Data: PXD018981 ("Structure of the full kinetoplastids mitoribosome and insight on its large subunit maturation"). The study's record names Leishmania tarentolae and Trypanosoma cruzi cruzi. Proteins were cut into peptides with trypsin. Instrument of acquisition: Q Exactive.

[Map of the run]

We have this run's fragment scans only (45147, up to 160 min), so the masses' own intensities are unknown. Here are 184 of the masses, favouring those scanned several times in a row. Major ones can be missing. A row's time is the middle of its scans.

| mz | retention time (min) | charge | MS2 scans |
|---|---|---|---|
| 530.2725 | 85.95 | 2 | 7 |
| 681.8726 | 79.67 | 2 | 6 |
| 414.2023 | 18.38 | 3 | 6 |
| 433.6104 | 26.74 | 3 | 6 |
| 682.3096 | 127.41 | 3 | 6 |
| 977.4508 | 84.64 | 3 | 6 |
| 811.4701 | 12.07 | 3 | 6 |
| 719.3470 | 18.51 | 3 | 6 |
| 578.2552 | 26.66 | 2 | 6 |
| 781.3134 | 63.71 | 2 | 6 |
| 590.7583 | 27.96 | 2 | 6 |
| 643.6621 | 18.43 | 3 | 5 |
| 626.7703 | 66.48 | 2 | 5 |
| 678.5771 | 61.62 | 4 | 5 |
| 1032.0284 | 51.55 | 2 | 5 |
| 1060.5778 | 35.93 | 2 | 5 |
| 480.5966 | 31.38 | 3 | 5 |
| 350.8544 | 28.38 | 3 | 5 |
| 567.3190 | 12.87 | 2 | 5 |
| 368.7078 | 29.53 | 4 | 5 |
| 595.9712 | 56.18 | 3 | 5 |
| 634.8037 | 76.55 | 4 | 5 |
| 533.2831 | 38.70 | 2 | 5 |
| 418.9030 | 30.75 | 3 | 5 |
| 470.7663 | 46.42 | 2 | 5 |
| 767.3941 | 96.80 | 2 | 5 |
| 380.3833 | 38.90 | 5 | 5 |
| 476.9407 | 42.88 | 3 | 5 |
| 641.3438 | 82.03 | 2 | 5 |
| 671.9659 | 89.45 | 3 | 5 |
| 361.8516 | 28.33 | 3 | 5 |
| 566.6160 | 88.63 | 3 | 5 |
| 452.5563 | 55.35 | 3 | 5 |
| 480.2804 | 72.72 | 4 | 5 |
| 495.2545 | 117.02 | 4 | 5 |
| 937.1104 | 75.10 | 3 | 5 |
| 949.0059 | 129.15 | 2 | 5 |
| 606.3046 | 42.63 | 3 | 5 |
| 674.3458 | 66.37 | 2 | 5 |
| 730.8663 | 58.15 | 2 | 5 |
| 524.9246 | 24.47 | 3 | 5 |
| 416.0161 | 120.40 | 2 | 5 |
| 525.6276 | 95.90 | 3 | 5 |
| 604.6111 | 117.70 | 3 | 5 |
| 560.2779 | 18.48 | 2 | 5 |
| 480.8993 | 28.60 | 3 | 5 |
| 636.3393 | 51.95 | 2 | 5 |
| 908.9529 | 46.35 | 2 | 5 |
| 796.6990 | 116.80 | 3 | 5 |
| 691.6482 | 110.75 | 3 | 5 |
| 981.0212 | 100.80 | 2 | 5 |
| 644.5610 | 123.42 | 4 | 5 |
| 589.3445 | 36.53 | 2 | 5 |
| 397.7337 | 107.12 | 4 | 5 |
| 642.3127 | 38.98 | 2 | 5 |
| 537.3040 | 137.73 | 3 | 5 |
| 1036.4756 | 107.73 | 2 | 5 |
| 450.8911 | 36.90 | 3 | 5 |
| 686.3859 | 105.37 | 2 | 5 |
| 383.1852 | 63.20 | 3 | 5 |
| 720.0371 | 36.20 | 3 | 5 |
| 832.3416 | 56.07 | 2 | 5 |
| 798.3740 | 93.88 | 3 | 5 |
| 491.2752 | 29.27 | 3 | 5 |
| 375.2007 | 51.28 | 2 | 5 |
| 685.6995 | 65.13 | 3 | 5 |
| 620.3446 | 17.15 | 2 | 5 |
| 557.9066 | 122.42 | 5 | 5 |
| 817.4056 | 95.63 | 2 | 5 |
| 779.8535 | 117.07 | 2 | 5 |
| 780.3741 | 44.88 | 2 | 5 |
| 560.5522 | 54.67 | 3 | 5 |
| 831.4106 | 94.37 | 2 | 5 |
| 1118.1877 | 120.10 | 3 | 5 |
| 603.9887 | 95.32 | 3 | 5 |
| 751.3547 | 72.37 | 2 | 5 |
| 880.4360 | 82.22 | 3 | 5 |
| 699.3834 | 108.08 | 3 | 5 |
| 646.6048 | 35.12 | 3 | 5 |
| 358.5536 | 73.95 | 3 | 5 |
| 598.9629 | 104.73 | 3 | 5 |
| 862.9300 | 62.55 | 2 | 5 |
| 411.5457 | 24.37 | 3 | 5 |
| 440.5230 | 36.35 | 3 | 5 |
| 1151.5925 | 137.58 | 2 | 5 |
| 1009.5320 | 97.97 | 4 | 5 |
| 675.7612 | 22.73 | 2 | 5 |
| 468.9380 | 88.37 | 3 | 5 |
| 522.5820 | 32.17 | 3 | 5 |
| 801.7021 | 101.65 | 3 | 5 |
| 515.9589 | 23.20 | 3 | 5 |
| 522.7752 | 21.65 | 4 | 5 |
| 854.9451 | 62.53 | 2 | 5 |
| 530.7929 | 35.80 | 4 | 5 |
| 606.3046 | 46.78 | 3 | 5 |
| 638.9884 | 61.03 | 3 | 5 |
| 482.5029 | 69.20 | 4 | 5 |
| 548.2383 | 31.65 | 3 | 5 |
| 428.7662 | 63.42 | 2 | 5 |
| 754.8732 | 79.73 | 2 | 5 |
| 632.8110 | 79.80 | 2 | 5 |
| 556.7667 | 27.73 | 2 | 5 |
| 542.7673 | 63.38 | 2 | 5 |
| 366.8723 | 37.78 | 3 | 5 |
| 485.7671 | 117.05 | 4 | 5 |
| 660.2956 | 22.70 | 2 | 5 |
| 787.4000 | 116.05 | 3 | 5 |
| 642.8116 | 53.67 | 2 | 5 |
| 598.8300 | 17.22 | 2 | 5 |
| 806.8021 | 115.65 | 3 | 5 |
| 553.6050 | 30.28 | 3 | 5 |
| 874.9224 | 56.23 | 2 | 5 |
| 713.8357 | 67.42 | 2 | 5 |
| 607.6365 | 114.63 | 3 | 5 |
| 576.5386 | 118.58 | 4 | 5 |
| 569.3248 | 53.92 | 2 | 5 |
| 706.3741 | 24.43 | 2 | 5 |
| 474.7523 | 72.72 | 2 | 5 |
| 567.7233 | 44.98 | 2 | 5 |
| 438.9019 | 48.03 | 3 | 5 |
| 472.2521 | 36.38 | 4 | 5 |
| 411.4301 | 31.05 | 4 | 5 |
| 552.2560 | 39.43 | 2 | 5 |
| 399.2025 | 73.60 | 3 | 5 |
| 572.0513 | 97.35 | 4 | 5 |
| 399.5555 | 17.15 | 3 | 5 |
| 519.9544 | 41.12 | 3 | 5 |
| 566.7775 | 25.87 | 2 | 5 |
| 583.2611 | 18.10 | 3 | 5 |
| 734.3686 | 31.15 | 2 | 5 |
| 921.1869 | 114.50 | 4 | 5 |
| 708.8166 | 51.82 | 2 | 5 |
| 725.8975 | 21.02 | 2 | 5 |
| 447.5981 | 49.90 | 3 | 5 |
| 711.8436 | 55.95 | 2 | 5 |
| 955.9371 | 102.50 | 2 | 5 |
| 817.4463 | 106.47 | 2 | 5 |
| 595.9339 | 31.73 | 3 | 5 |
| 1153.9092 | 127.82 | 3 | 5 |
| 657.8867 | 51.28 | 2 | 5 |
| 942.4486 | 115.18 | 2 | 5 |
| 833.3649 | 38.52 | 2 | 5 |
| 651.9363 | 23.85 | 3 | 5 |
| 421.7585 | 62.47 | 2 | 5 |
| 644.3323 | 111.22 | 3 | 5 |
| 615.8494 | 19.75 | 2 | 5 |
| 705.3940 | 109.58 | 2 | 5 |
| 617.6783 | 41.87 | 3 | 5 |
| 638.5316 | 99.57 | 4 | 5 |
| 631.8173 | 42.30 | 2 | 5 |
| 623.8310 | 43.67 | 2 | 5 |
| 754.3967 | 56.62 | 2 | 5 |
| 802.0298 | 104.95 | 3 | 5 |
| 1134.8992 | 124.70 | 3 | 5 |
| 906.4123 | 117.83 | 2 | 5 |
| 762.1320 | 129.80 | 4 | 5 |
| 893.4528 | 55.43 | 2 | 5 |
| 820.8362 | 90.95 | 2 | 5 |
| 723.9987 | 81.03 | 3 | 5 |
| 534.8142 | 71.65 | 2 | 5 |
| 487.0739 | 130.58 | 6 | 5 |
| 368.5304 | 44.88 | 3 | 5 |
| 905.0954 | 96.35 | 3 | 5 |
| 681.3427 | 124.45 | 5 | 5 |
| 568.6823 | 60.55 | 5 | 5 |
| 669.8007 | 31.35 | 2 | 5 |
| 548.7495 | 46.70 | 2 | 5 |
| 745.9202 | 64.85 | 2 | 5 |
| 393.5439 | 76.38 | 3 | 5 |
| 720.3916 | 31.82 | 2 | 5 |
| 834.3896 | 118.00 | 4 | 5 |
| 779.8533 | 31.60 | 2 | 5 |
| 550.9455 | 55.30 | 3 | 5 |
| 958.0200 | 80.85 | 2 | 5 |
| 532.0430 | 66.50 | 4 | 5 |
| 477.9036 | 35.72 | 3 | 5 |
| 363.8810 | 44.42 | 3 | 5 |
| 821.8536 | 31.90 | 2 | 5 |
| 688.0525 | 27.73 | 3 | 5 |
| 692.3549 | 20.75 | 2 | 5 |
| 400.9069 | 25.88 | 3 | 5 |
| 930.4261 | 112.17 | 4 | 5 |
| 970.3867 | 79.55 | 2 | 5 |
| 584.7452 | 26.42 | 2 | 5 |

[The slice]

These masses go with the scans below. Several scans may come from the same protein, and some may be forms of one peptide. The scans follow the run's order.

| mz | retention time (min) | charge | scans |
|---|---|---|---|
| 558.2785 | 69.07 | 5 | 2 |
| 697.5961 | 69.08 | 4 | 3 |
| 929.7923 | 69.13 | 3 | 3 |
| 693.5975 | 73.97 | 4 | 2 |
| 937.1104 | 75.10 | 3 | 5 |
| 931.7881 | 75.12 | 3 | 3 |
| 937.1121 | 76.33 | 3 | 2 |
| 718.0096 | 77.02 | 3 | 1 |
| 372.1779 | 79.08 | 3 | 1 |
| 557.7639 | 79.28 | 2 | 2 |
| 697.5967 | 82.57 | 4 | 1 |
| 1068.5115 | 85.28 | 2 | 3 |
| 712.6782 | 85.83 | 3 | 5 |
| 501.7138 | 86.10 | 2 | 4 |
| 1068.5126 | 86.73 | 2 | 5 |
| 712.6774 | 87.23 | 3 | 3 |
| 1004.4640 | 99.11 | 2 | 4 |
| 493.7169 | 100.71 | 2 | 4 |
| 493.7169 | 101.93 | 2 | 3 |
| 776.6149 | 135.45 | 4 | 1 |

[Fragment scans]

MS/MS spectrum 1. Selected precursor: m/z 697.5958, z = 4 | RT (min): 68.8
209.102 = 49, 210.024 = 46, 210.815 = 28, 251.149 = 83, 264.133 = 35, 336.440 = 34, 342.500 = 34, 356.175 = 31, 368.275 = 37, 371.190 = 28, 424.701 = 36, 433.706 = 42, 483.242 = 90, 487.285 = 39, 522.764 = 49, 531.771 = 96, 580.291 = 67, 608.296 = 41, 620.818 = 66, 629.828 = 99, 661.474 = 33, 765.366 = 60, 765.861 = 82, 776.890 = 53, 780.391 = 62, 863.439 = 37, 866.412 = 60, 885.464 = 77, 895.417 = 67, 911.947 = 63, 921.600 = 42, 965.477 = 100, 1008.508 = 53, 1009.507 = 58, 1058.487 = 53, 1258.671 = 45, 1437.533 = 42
Marked peaks:
ion	m/z
y6	780.391
y7	895.417
y8	1058.487
y13(2+)	765.366
y16(2+)	911.947
y16(3+)	608.296
b2	251.149
b8	866.412
b8(2+)	433.706
b9	965.477
b9(2+)	483.242
b10(2+)	531.771
b11(2+)	580.291
b12	1258.671
b12(2+)	629.828
b8-18(2+)	424.701
b10-18(2+)	522.764
b12-18(2+)	620.818
int. PTTA	371.190
y13(2+) M+1	765.861
Match: LHTAGRDDVPPVPTTATYDTEQM(+15.99)KK [90%]
Source protein: Pyruvate dehydrogenase E1 component subunit alpha (C3747_2g671, O96865, Trypanosoma cruzi)

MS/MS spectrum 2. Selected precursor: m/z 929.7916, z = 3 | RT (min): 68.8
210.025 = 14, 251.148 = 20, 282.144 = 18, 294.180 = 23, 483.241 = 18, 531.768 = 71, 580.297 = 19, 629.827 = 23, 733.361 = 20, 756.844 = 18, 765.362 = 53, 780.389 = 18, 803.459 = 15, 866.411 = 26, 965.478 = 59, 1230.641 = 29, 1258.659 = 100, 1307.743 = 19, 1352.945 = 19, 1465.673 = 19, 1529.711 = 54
The same neutral mass as scan 1, at another charge and at about the same time. Shared peaks include scan 1's b9, b9(2+), b10(2+), b11(2+), b12, b12(2+), y6 and y13(2+).
Marked peaks:
ion	m/z
y6	780.389
y13	1529.711
y13(2+)	765.362
b2	251.148
b8	866.411
b9	965.478
b9(2+)	483.241
b10(2+)	531.768
b11(2+)	580.297
b12	1258.659
b12(2+)	629.827
y13-17(2+)	756.844
b7-18	733.361
int. VPP	294.180
Match: LHTAGRDDVPPVPTTATYDTEQM(+15.99)KK [90%]
Source protein: Pyruvate dehydrogenase E1 component subunit alpha (C3747_2g671, O96865, Trypanosoma cruzi)

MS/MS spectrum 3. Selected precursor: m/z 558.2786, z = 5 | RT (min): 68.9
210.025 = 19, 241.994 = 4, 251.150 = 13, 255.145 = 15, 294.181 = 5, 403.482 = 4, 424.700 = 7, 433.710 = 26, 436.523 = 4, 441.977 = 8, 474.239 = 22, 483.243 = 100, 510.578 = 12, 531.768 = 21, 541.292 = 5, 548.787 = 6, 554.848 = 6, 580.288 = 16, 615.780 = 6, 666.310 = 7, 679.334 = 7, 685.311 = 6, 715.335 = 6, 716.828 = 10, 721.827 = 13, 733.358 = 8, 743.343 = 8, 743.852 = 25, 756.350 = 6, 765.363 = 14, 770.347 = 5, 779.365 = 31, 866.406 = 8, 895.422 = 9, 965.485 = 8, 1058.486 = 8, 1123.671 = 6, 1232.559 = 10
Same neutral mass as scan 1, at another charge and at about the same time. Recurring here: that scan's b8(2+), b9, b9(2+), b10(2+), b11(2+), y7, y8 and y13(2+).
Marked peaks:
ion	m/z
y5	679.334
y7	895.422
y8	1058.486
y10(2+)	615.780
y11(2+)	666.310
y12(2+)	716.828
y13(2+)	765.363
y13(3+)	510.578
b2	251.150
b8	866.406
b8(2+)	433.710
b9	965.485
b9(2+)	483.243
b10(2+)	531.768
b11(2+)	580.288
y13-64(2+)	733.358
y13-18(2+)	756.350
b8-18(2+)	424.700
b9-18(2+)	474.239
int. VPP	294.181
Match: LHTAGRDDVPPVPTTATYDTEQM(+15.99)KK [99%]
Source protein: Pyruvate dehydrogenase E1 component subunit alpha (C3747_2g671, O96865, Trypanosoma cruzi)

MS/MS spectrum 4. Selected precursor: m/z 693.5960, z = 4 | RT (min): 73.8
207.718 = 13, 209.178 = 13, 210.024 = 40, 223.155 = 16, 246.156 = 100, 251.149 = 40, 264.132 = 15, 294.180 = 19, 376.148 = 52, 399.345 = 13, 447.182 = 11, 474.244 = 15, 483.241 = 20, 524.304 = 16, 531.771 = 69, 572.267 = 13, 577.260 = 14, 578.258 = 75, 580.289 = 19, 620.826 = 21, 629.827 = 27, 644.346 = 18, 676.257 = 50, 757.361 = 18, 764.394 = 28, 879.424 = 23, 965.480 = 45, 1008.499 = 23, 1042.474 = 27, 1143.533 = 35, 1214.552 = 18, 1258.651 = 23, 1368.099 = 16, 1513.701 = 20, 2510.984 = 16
Relative to scan 2, this peptide measures about 16.00 Da lighter. Shared peaks include that scan's b2, b9, b9(2+), b10(2+), b11(2+), b12 and b12(2+). Moved by the same mass, divided by the ion's charge: scan 2's y6 to 764.394, y13 to 1513.701, y13(2+) to 757.361.
Marked peaks:
ion	m/z
y6	764.394
y7	879.424
y8	1042.474
y9	1143.533
y9(2+)	572.267
y10	1214.552
y13	1513.701
y13(2+)	757.361
b2	251.149
b9	965.480
b9(2+)	483.241
b10(2+)	531.771
b11(2+)	580.289
b12	1258.651
b12(2+)	629.827
b9-18(2+)	474.244
b12-18(2+)	620.826
a2	223.155
int. VPP	294.180
Match: LHTAGRDDVPPVPTTATYDTEQMKK [90%]
Source protein: Pyruvate dehydrogenase E1 component subunit alpha (C3747_2g671, O96865, Trypanosoma cruzi)

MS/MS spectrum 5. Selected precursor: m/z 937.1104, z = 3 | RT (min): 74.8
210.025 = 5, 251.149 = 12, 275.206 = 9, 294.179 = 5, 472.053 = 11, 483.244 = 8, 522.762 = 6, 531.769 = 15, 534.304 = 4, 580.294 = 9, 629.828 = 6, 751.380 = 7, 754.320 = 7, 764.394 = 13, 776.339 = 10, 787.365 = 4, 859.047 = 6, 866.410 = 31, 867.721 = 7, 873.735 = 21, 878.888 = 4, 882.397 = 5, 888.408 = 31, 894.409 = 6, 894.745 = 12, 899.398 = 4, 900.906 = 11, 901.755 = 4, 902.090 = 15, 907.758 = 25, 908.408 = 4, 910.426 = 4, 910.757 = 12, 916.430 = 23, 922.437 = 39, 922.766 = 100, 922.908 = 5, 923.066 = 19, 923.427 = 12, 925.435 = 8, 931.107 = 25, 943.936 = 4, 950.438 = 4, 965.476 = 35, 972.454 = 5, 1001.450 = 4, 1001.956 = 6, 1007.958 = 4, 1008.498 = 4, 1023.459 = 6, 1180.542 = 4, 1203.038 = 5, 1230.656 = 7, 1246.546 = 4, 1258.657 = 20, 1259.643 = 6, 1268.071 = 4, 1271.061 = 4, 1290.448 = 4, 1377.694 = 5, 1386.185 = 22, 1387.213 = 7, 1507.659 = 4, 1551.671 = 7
Marked peaks:
ion	m/z
y2	275.206
y4	534.304
y6	764.394
y13	1551.671
y13(2+)	776.339
y16(2+)	922.908
y17(2+)	972.454
b2	251.149
b7	751.380
b8	866.410
b9	965.476
b9(2+)	483.244
b10(2+)	531.769
b11(2+)	580.294
b12	1258.657
b12(2+)	629.828
b19(2+)	1023.459
b23(2+)	1268.071
b10-18(2+)	522.762
a12	1230.656
precursor-18(3+)	931.107
int. VPP	294.179
Match: LHTAGRDDVPPVPTTATYDTEQMKK, carrying a calcium ion in place of two protons (+37.947 Da) at an undetermined site [40%]
Source protein: Pyruvate dehydrogenase E1 component subunit alpha (C3747_2g671, O96865, Trypanosoma cruzi), if the peptide is right

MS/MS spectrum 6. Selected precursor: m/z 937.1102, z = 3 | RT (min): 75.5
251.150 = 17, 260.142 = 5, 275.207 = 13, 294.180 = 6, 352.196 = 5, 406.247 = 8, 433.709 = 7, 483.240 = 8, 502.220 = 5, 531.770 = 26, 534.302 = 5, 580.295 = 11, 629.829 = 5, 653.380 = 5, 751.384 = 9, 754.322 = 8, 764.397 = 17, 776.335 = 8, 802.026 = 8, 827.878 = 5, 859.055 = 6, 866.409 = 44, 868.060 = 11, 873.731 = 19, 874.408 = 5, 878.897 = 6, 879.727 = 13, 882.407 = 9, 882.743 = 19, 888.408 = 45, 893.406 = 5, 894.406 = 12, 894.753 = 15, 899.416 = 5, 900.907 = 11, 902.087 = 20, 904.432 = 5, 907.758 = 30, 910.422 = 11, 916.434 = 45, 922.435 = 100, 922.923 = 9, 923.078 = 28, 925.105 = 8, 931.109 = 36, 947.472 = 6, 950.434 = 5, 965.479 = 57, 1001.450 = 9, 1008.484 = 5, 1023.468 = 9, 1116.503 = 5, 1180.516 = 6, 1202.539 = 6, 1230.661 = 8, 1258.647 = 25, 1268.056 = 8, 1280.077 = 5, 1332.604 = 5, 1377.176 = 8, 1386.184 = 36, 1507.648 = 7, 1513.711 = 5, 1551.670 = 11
Compared with scan 4, the neutral mass is about 37.95 Da heavier. Recurring here: that scan's b2, b9, b9(2+), b10(2+), b11(2+), b12, b12(2+) and y6. Shifted by that mass, divided by the ion's charge: that scan's y13 to 1551.670, y13(2+) to 776.335.
Marked peaks:
ion	m/z
y2	275.207
y3	406.247
y4	534.302
y6	764.397
y13	1551.670
y13(2+)	776.335
y16(2+)	922.923
y23(2+)	1280.077
y24(3+)	899.416
b2	251.150
b3	352.196
b7	751.384
b8	866.409
b8(2+)	433.709
b9	965.479
b9(2+)	483.240
b10(2+)	531.770
b11(2+)	580.295
b12	1258.647
b12(2+)	629.829
b19(2+)	1023.468
b22(2+)	1202.539
b23(2+)	1268.056
b9-18	947.472
a12	1230.661
precursor-18(3+)	931.109
int. VPP	294.180
Match: LHTAGRDDVPPVPTTATYDTEQMKK with a calcium ion in place of two protons (+37.947 Da); the site is not settled [90%]
Source protein: Pyruvate dehydrogenase E1 component subunit alpha (C3747_2g671, O96865, Trypanosoma cruzi)

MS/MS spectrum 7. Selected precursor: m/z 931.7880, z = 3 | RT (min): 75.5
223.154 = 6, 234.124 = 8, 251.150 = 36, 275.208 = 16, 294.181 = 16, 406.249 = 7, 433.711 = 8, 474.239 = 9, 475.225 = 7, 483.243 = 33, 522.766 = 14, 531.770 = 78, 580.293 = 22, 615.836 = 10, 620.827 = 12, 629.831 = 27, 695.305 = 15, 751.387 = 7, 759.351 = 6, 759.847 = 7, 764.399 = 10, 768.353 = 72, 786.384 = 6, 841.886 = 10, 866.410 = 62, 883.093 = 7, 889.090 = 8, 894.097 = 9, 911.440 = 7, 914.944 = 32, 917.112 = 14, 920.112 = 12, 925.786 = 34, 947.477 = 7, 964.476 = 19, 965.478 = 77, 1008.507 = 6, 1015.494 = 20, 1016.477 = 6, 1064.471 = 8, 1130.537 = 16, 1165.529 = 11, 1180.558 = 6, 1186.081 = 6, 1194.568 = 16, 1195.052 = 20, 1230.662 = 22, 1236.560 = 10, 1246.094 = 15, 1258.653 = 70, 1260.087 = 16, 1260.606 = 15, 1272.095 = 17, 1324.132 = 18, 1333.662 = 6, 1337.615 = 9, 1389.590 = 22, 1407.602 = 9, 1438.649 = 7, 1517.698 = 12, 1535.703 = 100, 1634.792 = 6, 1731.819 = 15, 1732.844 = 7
Relative to scan 4, this peptide measures about 21.99 Da heavier. The peaks in common include that scan's b2, b9, b9(2+), b10(2+), b11(2+), b12, b12(2+) and y6. Moved by the same mass, divided by the ion's charge: that scan's y8 to 1064.471, y9 to 1165.529, y10 to 1236.560, y13 to 1535.703, y13(2+) to 768.353.
Marked peaks:
ion	m/z
y2	275.208
y3	406.249
y6	764.399
y8	1064.471
y9	1165.529
y10	1236.560
y11	1337.615
y12	1438.649
y13	1535.703
y13(2+)	768.353
y14	1634.792
y15	1731.819
y16(2+)	914.944
y17(2+)	964.476
y21(2+)	1186.081
y23(2+)	1272.095
y24(3+)	894.097
b2	251.150
b7	751.387
b8	866.410
b8(2+)	433.711
b9	965.478
b9(2+)	483.243
b10(2+)	531.770
b11(2+)	580.293
b12	1258.653
b12(2+)	629.831
b19(2+)	1015.494
b21(2+)	1130.537
b22(2+)	1194.568
b23(2+)	1260.087
b24(2+)	1324.132
y13-18	1517.698
y13-18(2+)	759.351
y13-17(2+)	759.847
b9-18	947.477
b9-18(2+)	474.239
b10-18(2+)	522.766
b12-18(2+)	620.827
a2	223.154
a12	1230.662
precursor-18(3+)	925.786
int. VPP	294.181
Match: LHTAGRDDVPPVPTTATYDTEQMKK with a sodium ion in place of a proton (+21.982 Da) (unlocalised) [90%]
Source protein: Pyruvate dehydrogenase E1 component subunit alpha (C3747_2g671, O96865, Trypanosoma cruzi)

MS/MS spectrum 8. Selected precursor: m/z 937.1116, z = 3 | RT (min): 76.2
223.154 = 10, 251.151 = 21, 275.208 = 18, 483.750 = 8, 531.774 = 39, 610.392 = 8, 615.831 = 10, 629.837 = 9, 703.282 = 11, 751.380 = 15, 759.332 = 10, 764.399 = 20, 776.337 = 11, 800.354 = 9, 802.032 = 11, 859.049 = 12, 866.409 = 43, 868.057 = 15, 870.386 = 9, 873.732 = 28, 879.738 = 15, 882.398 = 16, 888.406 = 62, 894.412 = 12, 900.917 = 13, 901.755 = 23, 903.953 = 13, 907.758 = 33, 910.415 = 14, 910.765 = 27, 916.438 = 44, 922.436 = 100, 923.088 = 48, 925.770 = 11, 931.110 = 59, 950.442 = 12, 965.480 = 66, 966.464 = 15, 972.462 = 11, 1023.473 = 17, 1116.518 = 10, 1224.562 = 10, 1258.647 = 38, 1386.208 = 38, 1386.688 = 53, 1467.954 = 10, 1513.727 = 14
Marked peaks:
ion	m/z
y2	275.208
y6	764.399
y13(2+)	776.337
y17(2+)	972.462
b2	251.151
b7	751.380
b8	866.409
b9	965.480
b10(2+)	531.774
b12	1258.647
b12(2+)	629.837
b19(2+)	1023.473
a2	223.154
precursor-18(3+)	931.110
Match: LHTAGRDDVPPVPTTATYDTEQMKK with a potassium ion in place of a proton (+37.956 Da) (unlocalised) [40%]
Source protein: Pyruvate dehydrogenase E1 component subunit alpha (C3747_2g671, O96865, Trypanosoma cruzi), if the peptide is right

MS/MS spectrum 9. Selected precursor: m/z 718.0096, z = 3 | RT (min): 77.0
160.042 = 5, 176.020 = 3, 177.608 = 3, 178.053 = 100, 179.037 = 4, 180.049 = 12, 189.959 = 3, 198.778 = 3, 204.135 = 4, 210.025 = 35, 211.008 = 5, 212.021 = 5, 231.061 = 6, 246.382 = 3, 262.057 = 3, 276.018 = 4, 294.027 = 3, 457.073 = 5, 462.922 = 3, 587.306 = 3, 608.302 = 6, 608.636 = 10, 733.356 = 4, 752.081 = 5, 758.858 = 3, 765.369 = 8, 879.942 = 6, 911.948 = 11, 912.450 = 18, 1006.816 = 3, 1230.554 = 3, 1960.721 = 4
Compared with scan 1, this peptide measures about 635.35 Da lighter. Shared peaks include that scan's y13(2+), y16(2+) and y16(3+). Shifted by that mass: that scan's b8 to 231.061 (b2 here).
Marked peaks:
ion	m/z
y10	1230.554
y13(2+)	765.369
y16(2+)	911.948
y16(3+)	608.302
b2	231.061
y16(3+) M+1	608.636
y16(2+) M+1	912.450
Match: DDVPPVPTTATYDTEQM(+15.99)KK [60%]
Source protein: Pyruvate dehydrogenase E1 component subunit alpha (C3747_2g671, O96865, Trypanosoma cruzi), if the peptide is right

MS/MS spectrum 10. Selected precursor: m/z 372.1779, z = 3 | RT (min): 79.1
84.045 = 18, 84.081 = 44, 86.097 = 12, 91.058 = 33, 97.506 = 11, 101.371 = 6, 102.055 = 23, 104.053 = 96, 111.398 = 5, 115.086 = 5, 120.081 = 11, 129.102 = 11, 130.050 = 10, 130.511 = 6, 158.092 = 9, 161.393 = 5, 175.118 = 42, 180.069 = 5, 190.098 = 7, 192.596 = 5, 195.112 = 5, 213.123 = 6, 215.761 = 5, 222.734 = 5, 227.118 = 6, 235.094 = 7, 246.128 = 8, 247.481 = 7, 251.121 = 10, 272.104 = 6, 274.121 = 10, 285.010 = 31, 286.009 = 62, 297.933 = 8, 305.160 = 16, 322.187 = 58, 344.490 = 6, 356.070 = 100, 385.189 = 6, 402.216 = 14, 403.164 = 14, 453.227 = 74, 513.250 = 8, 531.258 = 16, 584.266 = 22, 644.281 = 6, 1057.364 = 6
Marked peaks:
ion	m/z
y1	175.118
y2	322.187
y3	453.227
y3(2+)	227.118
y4	584.266
b3	402.216
b4	531.258
y1-17	158.092
y2-17	305.160
b2-17	272.104
b3-17	385.189
b4-18	513.250
b5-18	644.281
int. C(+57.02)L-28	246.128
int. C(+57.02)L	274.121
int. C(+57.02)LE	403.164
immonium E-18	84.045
immonium K-17	84.081
immonium L/I	86.097
immonium E	102.055
immonium M	104.053
immonium F	120.081
Match: KC(+57.02)LEMMFR [99%]
Source protein: Pyruvate dehydrogenase E1 component subunit alpha (C3747_2g671, O96865, Trypanosoma cruzi)

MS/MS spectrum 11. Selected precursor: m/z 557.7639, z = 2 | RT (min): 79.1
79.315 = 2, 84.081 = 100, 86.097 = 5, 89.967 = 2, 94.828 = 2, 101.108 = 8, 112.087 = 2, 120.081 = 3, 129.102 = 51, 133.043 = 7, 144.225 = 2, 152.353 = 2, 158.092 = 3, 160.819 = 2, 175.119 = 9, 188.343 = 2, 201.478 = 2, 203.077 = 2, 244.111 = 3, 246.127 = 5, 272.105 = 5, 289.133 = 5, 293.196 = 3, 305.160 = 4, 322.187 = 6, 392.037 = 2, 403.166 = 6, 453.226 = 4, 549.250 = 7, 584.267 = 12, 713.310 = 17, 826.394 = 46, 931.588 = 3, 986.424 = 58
The same neutral mass as scan 10, at another charge and at about the same time. Recurring here: that scan's y1, y2, y3 and y4.
Marked peaks:
ion	m/z
y1	175.119
y2	322.187
y3	453.226
y4	584.267
y5	713.310
y6	826.394
y7	986.424
b2	289.133
y1-17	158.092
y2-17	305.160
b2-17	272.105
a1	101.108
precursor-17(2+)	549.250
int. C(+57.02)LE	403.166
immonium K-17	84.081
immonium L/I	86.097
immonium R-17	112.087
immonium F	120.081
immonium C(cam)	133.043
Match: KC(+57.02)LEMMFR [99%]
Source protein: Pyruvate dehydrogenase E1 component subunit alpha (C3747_2g671, O96865, Trypanosoma cruzi)

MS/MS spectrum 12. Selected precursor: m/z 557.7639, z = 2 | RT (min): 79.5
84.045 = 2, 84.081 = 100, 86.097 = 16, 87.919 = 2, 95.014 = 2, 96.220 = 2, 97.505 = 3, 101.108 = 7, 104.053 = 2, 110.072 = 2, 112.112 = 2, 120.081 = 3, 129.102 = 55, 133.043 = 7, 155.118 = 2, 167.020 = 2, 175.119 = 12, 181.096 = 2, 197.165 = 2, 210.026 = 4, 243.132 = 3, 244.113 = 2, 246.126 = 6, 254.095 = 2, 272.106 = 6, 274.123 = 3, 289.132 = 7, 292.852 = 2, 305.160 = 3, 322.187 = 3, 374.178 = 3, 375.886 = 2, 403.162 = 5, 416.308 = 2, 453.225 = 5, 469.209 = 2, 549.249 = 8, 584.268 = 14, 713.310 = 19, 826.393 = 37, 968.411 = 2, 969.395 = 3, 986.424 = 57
Same precursor as scan 11 and at about the same time. Recurring here: scan 11's b2, y1, y2, y3, y4, y5, y6 and y7.
Marked peaks:
ion	m/z
y1	175.119
y2	322.187
y3	453.225
y4	584.268
y5	713.310
y6	826.393
y7	986.424
b2	289.132
y2-17	305.160
y7-18	968.411
y7-17	969.395
b2-17	272.106
a1	101.108
precursor-17(2+)	549.249
int. LE	243.132
int. C(+57.02)L-28	246.126
int. C(+57.02)L	274.123
int. C(+57.02)LE	403.162
immonium E-18	84.045
immonium K-17	84.081
immonium L/I	86.097
immonium M	104.053
immonium F	120.081
immonium C(cam)	133.043
Match: KC(+57.02)LEMMFR [99%]
Source protein: Pyruvate dehydrogenase E1 component subunit alpha (C3747_2g671, O96865, Trypanosoma cruzi)

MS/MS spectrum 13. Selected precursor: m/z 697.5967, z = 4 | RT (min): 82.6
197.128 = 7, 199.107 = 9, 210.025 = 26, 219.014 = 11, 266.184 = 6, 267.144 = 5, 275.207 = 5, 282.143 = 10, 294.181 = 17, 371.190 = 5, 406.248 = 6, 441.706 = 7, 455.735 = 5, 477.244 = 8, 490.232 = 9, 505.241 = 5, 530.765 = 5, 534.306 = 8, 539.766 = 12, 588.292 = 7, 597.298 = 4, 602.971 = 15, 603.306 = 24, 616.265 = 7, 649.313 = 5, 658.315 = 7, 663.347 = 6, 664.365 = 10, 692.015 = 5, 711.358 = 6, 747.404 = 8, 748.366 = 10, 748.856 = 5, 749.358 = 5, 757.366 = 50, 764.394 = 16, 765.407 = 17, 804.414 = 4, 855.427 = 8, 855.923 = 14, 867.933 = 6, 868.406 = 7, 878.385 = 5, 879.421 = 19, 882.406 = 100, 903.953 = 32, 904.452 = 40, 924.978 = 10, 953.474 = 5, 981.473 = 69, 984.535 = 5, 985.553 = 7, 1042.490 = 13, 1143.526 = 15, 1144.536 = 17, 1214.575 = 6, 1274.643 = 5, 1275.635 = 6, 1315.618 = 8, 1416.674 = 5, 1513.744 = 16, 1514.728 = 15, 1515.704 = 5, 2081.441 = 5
Compared with scan 4, this peptide measures about 16.00 Da heavier. Shared peaks include that scan's y6, y7, y8, y9, y10 and y13(2+). Moved by the same mass, divided by the ion's charge: scan 4's b2 to 267.144, b9 to 981.473, b10(2+) to 539.766, b11(2+) to 588.292, b12 to 1274.643.
Marked peaks:
ion	m/z
y2	275.207
y3	406.248
y4	534.306
y5	663.347
y6	764.394
y7	879.421
y8	1042.490
y9	1143.526
y10	1214.575
y11	1315.618
y11(2+)	658.315
y12	1416.674
y13	1513.744
y13(2+)	757.366
y13(3+)	505.241
y15(2+)	855.427
y16(2+)	903.953
y16(3+)	602.971
y17(2+)	953.474
b2	267.144
b8	882.406
b8(2+)	441.706
b9	981.473
b10(2+)	539.766
b11(2+)	588.292
b12	1274.643
y11-18(2+)	649.313
y13-18(2+)	748.366
y13-17(2+)	748.856
b7-18	749.358
b10-18(2+)	530.765
int. VP	197.128
int. PT	199.107
int. VPP	294.181
int. PTTA	371.190
y16(3+) M+1	603.306
y15(2+) M+1	855.923
y16(2+) M+1	904.452
y9 M+1	1144.536
Match: LH(+15.99)TAGRDDVPPVPTTATYDTEQMKK [75%]
Source protein: Pyruvate dehydrogenase E1 component subunit alpha (C3747_2g671, O96865, Trypanosoma cruzi), if the peptide is right

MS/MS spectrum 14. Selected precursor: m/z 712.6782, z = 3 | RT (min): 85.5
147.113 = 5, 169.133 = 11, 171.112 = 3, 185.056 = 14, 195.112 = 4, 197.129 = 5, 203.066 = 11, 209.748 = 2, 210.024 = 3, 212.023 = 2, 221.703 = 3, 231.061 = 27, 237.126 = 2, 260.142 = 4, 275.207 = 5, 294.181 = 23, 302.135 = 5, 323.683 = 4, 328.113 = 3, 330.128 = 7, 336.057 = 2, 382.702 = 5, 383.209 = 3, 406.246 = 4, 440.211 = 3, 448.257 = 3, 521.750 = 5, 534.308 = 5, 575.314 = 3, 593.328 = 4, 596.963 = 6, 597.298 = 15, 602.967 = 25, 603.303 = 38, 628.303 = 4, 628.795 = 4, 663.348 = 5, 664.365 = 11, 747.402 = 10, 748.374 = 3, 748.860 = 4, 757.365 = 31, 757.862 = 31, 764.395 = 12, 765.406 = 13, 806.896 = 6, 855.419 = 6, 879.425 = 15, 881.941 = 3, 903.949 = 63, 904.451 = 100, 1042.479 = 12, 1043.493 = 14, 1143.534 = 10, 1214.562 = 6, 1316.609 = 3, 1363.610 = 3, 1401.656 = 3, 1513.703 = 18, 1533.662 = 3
Compared with scan 4, this peptide measures about 635.34 Da lighter. Recurring here: scan 4's y6, y7, y8, y9, y10, y13 and y13(2+). Shifted by that mass: that scan's b9 to 330.128 (b3 here).
Marked peaks:
ion	m/z
y1	147.113
y2	275.207
y3	406.246
y4	534.308
y5	663.348
y6	764.395
y6(2+)	382.702
y7	879.425
y7(2+)	440.211
y8	1042.479
y8(2+)	521.750
y9	1143.534
y10	1214.562
y13	1513.703
y13(2+)	757.365
y14(2+)	806.896
y15(2+)	855.419
y16(2+)	903.949
y16(3+)	602.967
b2	231.061
b3	330.128
y3-17(2+)	195.112
y13-17(2+)	748.860
b9-18	904.451
a2	203.066
a3	302.135
int. VP-28	169.133
int. VP	197.129
int. MK	260.142
int. VPP	294.181
int. PPVPTT	593.328
y16(3+) M+1	603.303
y13(2+) M+1	757.862
Match: DDVPPVPTTATYDTEQMKK [99%]
Source protein: Pyruvate dehydrogenase E1 component subunit alpha (C3747_2g671, O96865, Trypanosoma cruzi)

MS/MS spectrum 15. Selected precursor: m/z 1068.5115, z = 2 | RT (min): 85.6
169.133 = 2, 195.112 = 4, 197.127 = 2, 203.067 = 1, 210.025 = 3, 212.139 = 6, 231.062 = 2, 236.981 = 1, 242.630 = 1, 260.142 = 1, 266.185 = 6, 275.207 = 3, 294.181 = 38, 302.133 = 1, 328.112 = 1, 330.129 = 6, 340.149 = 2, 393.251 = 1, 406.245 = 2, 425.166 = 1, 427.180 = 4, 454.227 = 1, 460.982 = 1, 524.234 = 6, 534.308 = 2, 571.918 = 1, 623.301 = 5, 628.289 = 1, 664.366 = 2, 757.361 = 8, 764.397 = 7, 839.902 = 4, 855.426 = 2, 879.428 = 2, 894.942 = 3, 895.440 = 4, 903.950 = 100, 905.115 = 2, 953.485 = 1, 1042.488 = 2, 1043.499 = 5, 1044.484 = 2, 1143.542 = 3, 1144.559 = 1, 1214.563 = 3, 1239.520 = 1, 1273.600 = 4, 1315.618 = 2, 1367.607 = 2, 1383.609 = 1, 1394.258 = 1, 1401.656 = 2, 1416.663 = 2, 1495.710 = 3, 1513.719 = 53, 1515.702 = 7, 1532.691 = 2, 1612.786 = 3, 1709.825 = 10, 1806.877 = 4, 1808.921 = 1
Same neutral mass as scan 14, in a different charge state and at about the same time. The peaks in common include scan 14's y7, y8, y9, y10, y13, y13(2+), y15(2+) and y16(2+).
Marked peaks:
ion	m/z
y2	275.207
y3	406.245
y4	534.308
y6	764.397
y7	879.428
y8	1042.488
y9	1143.542
y10	1214.563
y11	1315.618
y12	1416.663
y13	1513.719
y13(2+)	757.361
y14	1612.786
y15	1709.825
y15(2+)	855.426
y16	1806.877
y16(2+)	903.950
y17(2+)	953.485
b2	231.062
b3	330.129
b4	427.180
b5	524.234
b6	623.301
y13-18	1495.710
y16-18(2+)	894.942
y16-17(2+)	895.440
a2	203.067
a3	302.133
int. VP-28	169.133
int. PP	195.112
int. VP	197.127
int. MK	260.142
int. VPP	294.181
int. VPPV	393.251
Match: DDVPPVPTTATYDTEQMKK [99%]
Source protein: Pyruvate dehydrogenase E1 component subunit alpha (C3747_2g671, O96865, Trypanosoma cruzi)

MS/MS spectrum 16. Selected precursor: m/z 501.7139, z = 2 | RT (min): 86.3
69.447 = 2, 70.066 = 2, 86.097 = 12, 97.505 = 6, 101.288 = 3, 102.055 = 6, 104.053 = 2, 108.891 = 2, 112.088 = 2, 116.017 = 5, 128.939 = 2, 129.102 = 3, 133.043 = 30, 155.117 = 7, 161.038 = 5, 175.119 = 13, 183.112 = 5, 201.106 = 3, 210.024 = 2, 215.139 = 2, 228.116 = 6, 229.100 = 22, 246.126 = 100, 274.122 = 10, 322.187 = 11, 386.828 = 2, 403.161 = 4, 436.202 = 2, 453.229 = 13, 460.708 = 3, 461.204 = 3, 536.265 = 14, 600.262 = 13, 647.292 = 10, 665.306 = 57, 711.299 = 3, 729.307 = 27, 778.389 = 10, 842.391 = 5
Compared with scan 10, the neutral mass is about 112.10 Da lighter. Recurring here: that scan's y1, y2 and y3.
Marked peaks:
ion	m/z
y1	175.119
y2	322.187
y3	453.229
y4	600.262
y5	729.307
y6	842.391
b2	274.122
b3	403.161
y3-17	436.202
y4-64	536.265
y5-64	665.306
y5-18	711.299
y6-64	778.389
a1	133.043
a2	246.126
immonium L/I	86.097
immonium E	102.055
immonium M	104.053
immonium R-17	112.088
Match: C(+57.02)LEM(+15.99)MFR [99%]
Source protein: Pyruvate dehydrogenase E1 component subunit alpha (C3747_2g671, O96865, Trypanosoma cruzi)

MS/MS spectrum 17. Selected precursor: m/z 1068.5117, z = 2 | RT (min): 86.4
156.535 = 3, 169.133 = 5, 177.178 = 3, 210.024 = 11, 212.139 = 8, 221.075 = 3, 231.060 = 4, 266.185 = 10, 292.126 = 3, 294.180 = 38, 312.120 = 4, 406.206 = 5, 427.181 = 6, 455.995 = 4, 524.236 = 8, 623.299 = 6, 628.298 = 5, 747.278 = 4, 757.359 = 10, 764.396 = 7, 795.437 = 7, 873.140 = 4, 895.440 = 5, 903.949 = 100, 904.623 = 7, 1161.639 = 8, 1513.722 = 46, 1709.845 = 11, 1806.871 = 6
The same precursor as scan 15. Recurring here: that scan's b5, b6, y6, y13, y13(2+), y15, y16 and y16(2+).
Marked peaks:
ion	m/z
y6	764.396
y13	1513.722
y13(2+)	757.359
y15	1709.845
y16	1806.871
y16(2+)	903.949
b2	231.060
b4	427.181
b5	524.236
b6	623.299
y16-17(2+)	895.440
b3-18	312.120
int. VPP	294.180
Match: DDVPPVPTTATYDTEQMKK [90%]
Source protein: Pyruvate dehydrogenase E1 component subunit alpha (C3747_2g671, O96865, Trypanosoma cruzi)

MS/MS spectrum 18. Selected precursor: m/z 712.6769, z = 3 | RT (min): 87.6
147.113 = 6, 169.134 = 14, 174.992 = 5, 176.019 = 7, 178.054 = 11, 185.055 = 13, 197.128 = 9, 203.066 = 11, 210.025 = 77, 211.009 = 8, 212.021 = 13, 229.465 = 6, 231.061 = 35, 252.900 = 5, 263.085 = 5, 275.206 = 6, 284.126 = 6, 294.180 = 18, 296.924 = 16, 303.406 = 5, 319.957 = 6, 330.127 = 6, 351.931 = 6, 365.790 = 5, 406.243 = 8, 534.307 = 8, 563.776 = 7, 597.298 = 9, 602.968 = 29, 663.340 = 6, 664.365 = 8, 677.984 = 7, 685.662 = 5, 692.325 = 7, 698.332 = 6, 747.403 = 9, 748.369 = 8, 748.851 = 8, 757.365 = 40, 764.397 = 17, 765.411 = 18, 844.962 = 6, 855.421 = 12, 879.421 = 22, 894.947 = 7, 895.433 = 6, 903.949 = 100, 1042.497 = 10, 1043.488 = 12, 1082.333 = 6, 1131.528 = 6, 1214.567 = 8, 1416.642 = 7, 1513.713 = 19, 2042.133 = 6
Same neutral mass as scan 17, at another charge. Shared peaks include that scan's b2, y6, y13, y13(2+) and y16(2+).
Marked peaks:
ion	m/z
y1	147.113
y2	275.206
y3	406.243
y4	534.307
y5	663.340
y6	764.397
y7	879.421
y8	1042.497
y10	1214.567
y12	1416.642
y13	1513.713
y13(2+)	757.365
y15(2+)	855.421
y16(2+)	903.949
y16(3+)	602.968
b2	231.061
b3	330.127
y13-18(2+)	748.369
y13-17(2+)	748.851
y16-18(2+)	894.947
y16-17(2+)	895.433
a2	203.066
int. VP-28	169.134
int. VP	197.128
int. VPP	294.180
Match: DDVPPVPTTATYDTEQMKK [99%]
Source protein: Pyruvate dehydrogenase E1 component subunit alpha (C3747_2g671, O96865, Trypanosoma cruzi)

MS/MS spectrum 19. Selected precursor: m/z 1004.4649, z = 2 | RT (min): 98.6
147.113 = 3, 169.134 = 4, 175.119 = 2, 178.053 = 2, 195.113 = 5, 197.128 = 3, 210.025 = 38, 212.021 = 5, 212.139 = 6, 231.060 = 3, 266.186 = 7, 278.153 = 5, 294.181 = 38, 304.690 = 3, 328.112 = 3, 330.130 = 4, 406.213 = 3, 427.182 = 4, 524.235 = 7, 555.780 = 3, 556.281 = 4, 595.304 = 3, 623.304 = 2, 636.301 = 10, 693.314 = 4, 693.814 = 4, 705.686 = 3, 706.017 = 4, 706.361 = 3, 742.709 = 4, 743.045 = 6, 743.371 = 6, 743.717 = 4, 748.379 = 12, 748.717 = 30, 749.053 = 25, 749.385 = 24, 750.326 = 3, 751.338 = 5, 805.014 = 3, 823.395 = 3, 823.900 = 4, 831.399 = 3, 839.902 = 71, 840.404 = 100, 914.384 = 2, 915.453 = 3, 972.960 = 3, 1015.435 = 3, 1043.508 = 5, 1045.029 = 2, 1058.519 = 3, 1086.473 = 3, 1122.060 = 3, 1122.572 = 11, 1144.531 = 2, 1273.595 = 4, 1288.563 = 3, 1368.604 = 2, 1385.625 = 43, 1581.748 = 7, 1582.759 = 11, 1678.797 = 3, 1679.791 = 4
Relative to scan 15, this peptide measures about 128.09 Da lighter. Shared peaks include scan 15's b2, b3, b4, b5 and b6. Moved by the same mass: scan 15's y2 to 147.113 (y1 here), y3 to 278.153 (y2 here), y4 to 406.213 (y3 here), y6 to 636.301 (y5 here), y7 to 751.338 (y6 here).
Marked peaks:
ion	m/z
y1	147.113
y2	278.153
y3	406.213
y5	636.301
y6	751.338
y7	914.384
y8	1015.435
y9	1086.473
y11	1288.563
y12	1385.625
y12(2+)	693.314
y14	1581.748
y15	1678.797
y15(2+)	839.902
b2	231.060
b3	330.130
b4	427.182
b5	524.235
b6	623.304
y12-17	1368.604
y15-17(2+)	831.399
a6	595.304
int. VPP	294.181
y12(2+) M+1	693.814
y15(2+) M+1	840.404
y14 M+1	1582.759
y15 M+1	1679.791
Match: DDVPPVPTTATYDTEQMK [99%]
Source protein: Pyruvate dehydrogenase E1 component subunit alpha (C3747_2g671, O96865, Trypanosoma cruzi)

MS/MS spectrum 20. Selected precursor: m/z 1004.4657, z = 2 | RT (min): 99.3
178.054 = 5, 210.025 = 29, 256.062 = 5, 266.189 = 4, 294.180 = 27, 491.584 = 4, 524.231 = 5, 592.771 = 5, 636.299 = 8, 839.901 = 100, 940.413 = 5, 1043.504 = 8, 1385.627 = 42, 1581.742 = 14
The same precursor as scan 19. Shared peaks include that scan's b5, y5, y12, y14 and y15(2+).
Marked peaks:
ion	m/z
y5	636.299
y12	1385.627
y14	1581.742
y15(2+)	839.901
b5	524.231
int. VPP	294.180
Match: DDVPPVPTTATYDTEQMK [90%]
Source protein: Pyruvate dehydrogenase E1 component subunit alpha (C3747_2g671, O96865, Trypanosoma cruzi)

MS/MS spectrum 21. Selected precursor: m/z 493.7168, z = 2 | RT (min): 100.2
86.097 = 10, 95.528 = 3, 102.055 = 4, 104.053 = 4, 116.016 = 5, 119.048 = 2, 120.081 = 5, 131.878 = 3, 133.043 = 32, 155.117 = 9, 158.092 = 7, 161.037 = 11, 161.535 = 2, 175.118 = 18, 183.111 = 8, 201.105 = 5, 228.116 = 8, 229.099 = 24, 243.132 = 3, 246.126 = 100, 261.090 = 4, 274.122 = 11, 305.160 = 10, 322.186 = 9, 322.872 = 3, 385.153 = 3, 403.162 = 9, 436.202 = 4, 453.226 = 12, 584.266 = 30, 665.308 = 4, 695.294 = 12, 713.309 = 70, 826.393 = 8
Relative to scan 16, this peptide measures about 15.99 Da lighter. Recurring here: that scan's b2, b3, y1, y2 and y3. Moved by the same mass: scan 16's y4 to 584.266, y5 to 713.309, y6 to 826.393.
Marked peaks:
ion	m/z
y1	175.118
y2	322.186
y3	453.226
y4	584.266
y5	713.309
y6	826.393
b2	274.122
b3	403.162
y1-17	158.092
y2-17	305.160
y3-17	436.202
y5-18	695.294
b3-18	385.153
a1	133.043
a2	246.126
int. LE	243.132
int. EM	261.090
immonium L/I	86.097
immonium E	102.055
immonium M	104.053
immonium F	120.081
Match: C(+57.02)LEMMFR [99%]
Source protein: Pyruvate dehydrogenase E1 component subunit alpha (C3747_2g671, O96865, Trypanosoma cruzi)

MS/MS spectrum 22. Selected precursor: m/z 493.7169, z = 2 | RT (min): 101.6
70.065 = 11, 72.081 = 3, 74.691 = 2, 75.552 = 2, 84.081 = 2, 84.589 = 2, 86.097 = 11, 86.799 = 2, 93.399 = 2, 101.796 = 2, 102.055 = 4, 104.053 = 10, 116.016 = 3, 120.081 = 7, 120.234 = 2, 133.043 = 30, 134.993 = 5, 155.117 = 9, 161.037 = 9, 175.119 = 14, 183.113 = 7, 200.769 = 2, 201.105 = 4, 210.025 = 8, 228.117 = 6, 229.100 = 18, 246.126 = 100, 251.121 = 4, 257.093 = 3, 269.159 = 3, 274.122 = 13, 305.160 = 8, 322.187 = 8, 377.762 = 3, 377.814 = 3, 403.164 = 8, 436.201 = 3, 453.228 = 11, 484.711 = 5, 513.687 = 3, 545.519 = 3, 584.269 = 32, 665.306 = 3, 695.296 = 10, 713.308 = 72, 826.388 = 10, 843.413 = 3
Same precursor as scan 21. Recurring here: scan 21's b2, b3, y1, y2, y3, y4, y5 and y6.
Marked peaks:
ion	m/z
y1	175.119
y2	322.187
y3	453.228
y4	584.269
y5	713.308
y6	826.388
b2	274.122
b3	403.164
y2-17	305.160
y3-17	436.201
y5-18	695.296
a1	133.043
a2	246.126
precursor-18(2+)	484.711
immonium L/I	86.097
immonium E	102.055
immonium M	104.053
immonium F	120.081
Match: C(+57.02)LEMMFR [99%]
Source protein: Pyruvate dehydrogenase E1 component subunit alpha (C3747_2g671, O96865, Trypanosoma cruzi)

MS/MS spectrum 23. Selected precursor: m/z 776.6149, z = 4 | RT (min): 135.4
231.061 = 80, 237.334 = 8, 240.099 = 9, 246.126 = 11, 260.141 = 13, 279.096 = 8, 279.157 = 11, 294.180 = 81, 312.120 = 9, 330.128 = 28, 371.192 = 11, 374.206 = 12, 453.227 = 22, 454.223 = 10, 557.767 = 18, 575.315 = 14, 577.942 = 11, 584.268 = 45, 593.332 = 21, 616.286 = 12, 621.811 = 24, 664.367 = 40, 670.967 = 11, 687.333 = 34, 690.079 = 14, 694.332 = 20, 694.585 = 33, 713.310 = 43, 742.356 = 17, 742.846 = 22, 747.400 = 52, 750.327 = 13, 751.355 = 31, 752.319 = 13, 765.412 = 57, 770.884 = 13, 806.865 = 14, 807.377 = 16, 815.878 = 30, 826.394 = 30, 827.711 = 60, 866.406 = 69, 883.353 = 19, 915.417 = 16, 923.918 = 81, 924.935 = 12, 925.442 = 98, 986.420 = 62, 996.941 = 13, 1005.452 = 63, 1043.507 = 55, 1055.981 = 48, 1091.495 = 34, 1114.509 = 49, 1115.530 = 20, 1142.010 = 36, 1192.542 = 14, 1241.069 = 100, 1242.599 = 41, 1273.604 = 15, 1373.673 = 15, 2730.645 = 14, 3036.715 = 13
Relative to scan 14, this peptide measures about 967.42 Da heavier. The peaks in common include that scan's b2 and b3. Shifted by that mass, divided by the ion's charge: scan 14's y1 to 1114.509 (y8 here), y2 to 1242.599 (y9 here), y3 to 1373.673 (y10 here), y6(2+) to 866.406 (y13(2+) here), y7(2+) to 923.918 (y14(2+) here).
Marked peaks:
ion	m/z
y3	453.227
y4	584.268
y5	713.310
y6	826.394
y7	986.420
y8	1114.509
y8(2+)	557.767
y9	1242.599
y9(2+)	621.811
y10	1373.673
y10(2+)	687.333
y11(2+)	751.355
y12(2+)	815.878
y13(2+)	866.406
y13(3+)	577.942
y14(2+)	923.918
y14(3+)	616.286
y15(2+)	1005.452
y16(2+)	1055.981
y17(2+)	1091.495
y18(2+)	1142.010
y19(2+)	1192.542
y20(2+)	1241.069
y20(3+)	827.711
y23(3+)	925.442
y23(4+)	694.332
b2	231.061
b3	330.128
y11-18(2+)	742.356
y11-17(2+)	742.846
y12-18(2+)	806.865
y12-17(2+)	807.377
y14-17(2+)	915.417
y15-17(2+)	996.941
b3-18	312.120
int. MK	260.141
int. YD	279.096
int. VPP	294.180
int. PTTA	371.192
int. PPVPTT	593.332
y23(4+) M+1	694.585
Match: DDVPPVPTTATYDTEQMKKC(+57.02)LEMMFR [99%]
Source protein: Pyruvate dehydrogenase E1 component subunit alpha (C3747_2g671, O96865, Trypanosoma cruzi)

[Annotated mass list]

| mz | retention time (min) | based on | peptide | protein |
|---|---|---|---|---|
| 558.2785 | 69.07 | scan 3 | LHTAGRDDVPPVPTTATYDTEQM(+15.99)KK | Pyruvate dehydrogenase E1 component subunit alpha (O96865) |
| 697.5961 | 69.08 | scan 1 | LHTAGRDDVPPVPTTATYDTEQM(+15.99)KK | Pyruvate dehydrogenase E1 component subunit alpha (O96865) |
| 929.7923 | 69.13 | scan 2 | LHTAGRDDVPPVPTTATYDTEQM(+15.99)KK | Pyruvate dehydrogenase E1 component subunit alpha (O96865) |
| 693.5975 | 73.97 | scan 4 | LHTAGRDDVPPVPTTATYDTEQMKK | Pyruvate dehydrogenase E1 component subunit alpha (O96865) |
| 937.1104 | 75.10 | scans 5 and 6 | LHTAGRDDVPPVPTTATYDTEQMKK with a calcium ion in place of two protons (+37.947 Da) (unlocalised) | Pyruvate dehydrogenase E1 component subunit alpha (O96865) |
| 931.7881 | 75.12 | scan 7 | LHTAGRDDVPPVPTTATYDTEQMKK plus a sodium ion in place of a proton (+21.982 Da), site not determined | Pyruvate dehydrogenase E1 component subunit alpha (O96865) |
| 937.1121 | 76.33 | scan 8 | LHTAGRDDVPPVPTTATYDTEQMKK and a potassium ion in place of a proton (+37.956 Da), position not fixed by the fragments (only a guess) | Pyruvate dehydrogenase E1 component subunit alpha (O96865), if the peptide is right |
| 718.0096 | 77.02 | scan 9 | DDVPPVPTTATYDTEQM(+15.99)KK (uncertain) | Pyruvate dehydrogenase E1 component subunit alpha (O96865), if the peptide is right |
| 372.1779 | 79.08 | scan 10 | KC(+57.02)LEMMFR | Pyruvate dehydrogenase E1 component subunit alpha (O96865) |
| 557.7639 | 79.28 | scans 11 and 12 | KC(+57.02)LEMMFR | Pyruvate dehydrogenase E1 component subunit alpha (O96865) |
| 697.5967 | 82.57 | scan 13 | LH(+15.99)TAGRDDVPPVPTTATYDTEQMKK (uncertain) | Pyruvate dehydrogenase E1 component subunit alpha (O96865), if the peptide is right |
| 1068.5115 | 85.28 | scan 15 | DDVPPVPTTATYDTEQMKK | Pyruvate dehydrogenase E1 component subunit alpha (O96865) |
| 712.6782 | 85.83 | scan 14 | DDVPPVPTTATYDTEQMKK | Pyruvate dehydrogenase E1 component subunit alpha (O96865) |
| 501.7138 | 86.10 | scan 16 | C(+57.02)LEM(+15.99)MFR | Pyruvate dehydrogenase E1 component subunit alpha (O96865) |
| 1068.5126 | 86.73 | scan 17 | DDVPPVPTTATYDTEQMKK | Pyruvate dehydrogenase E1 component subunit alpha (O96865) |
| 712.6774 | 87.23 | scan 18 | DDVPPVPTTATYDTEQMKK | Pyruvate dehydrogenase E1 component subunit alpha (O96865) |
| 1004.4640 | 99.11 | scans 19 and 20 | DDVPPVPTTATYDTEQMK | Pyruvate dehydrogenase E1 component subunit alpha (O96865) |
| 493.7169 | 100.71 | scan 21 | C(+57.02)LEMMFR | Pyruvate dehydrogenase E1 component subunit alpha (O96865) |
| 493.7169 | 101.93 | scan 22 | C(+57.02)LEMMFR | Pyruvate dehydrogenase E1 component subunit alpha (O96865) |
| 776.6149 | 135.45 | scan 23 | DDVPPVPTTATYDTEQMKKC(+57.02)LEMMFR | Pyruvate dehydrogenase E1 component subunit alpha (O96865) |

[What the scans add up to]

- Scans 1, 2, 3, 4, 6, 7, 10, 11, 12, 14, 15, 16, 17, 18, 19, 20, 21, 22 and 23: 6 peptides of Pyruvate dehydrogenase E1 component subunit alpha (C3747_2g671, O96865, Trypanosoma cruzi). These scans cover residues 25-56 of its 378 residues. Scans 5, 8, 9 and 13 may belong here too.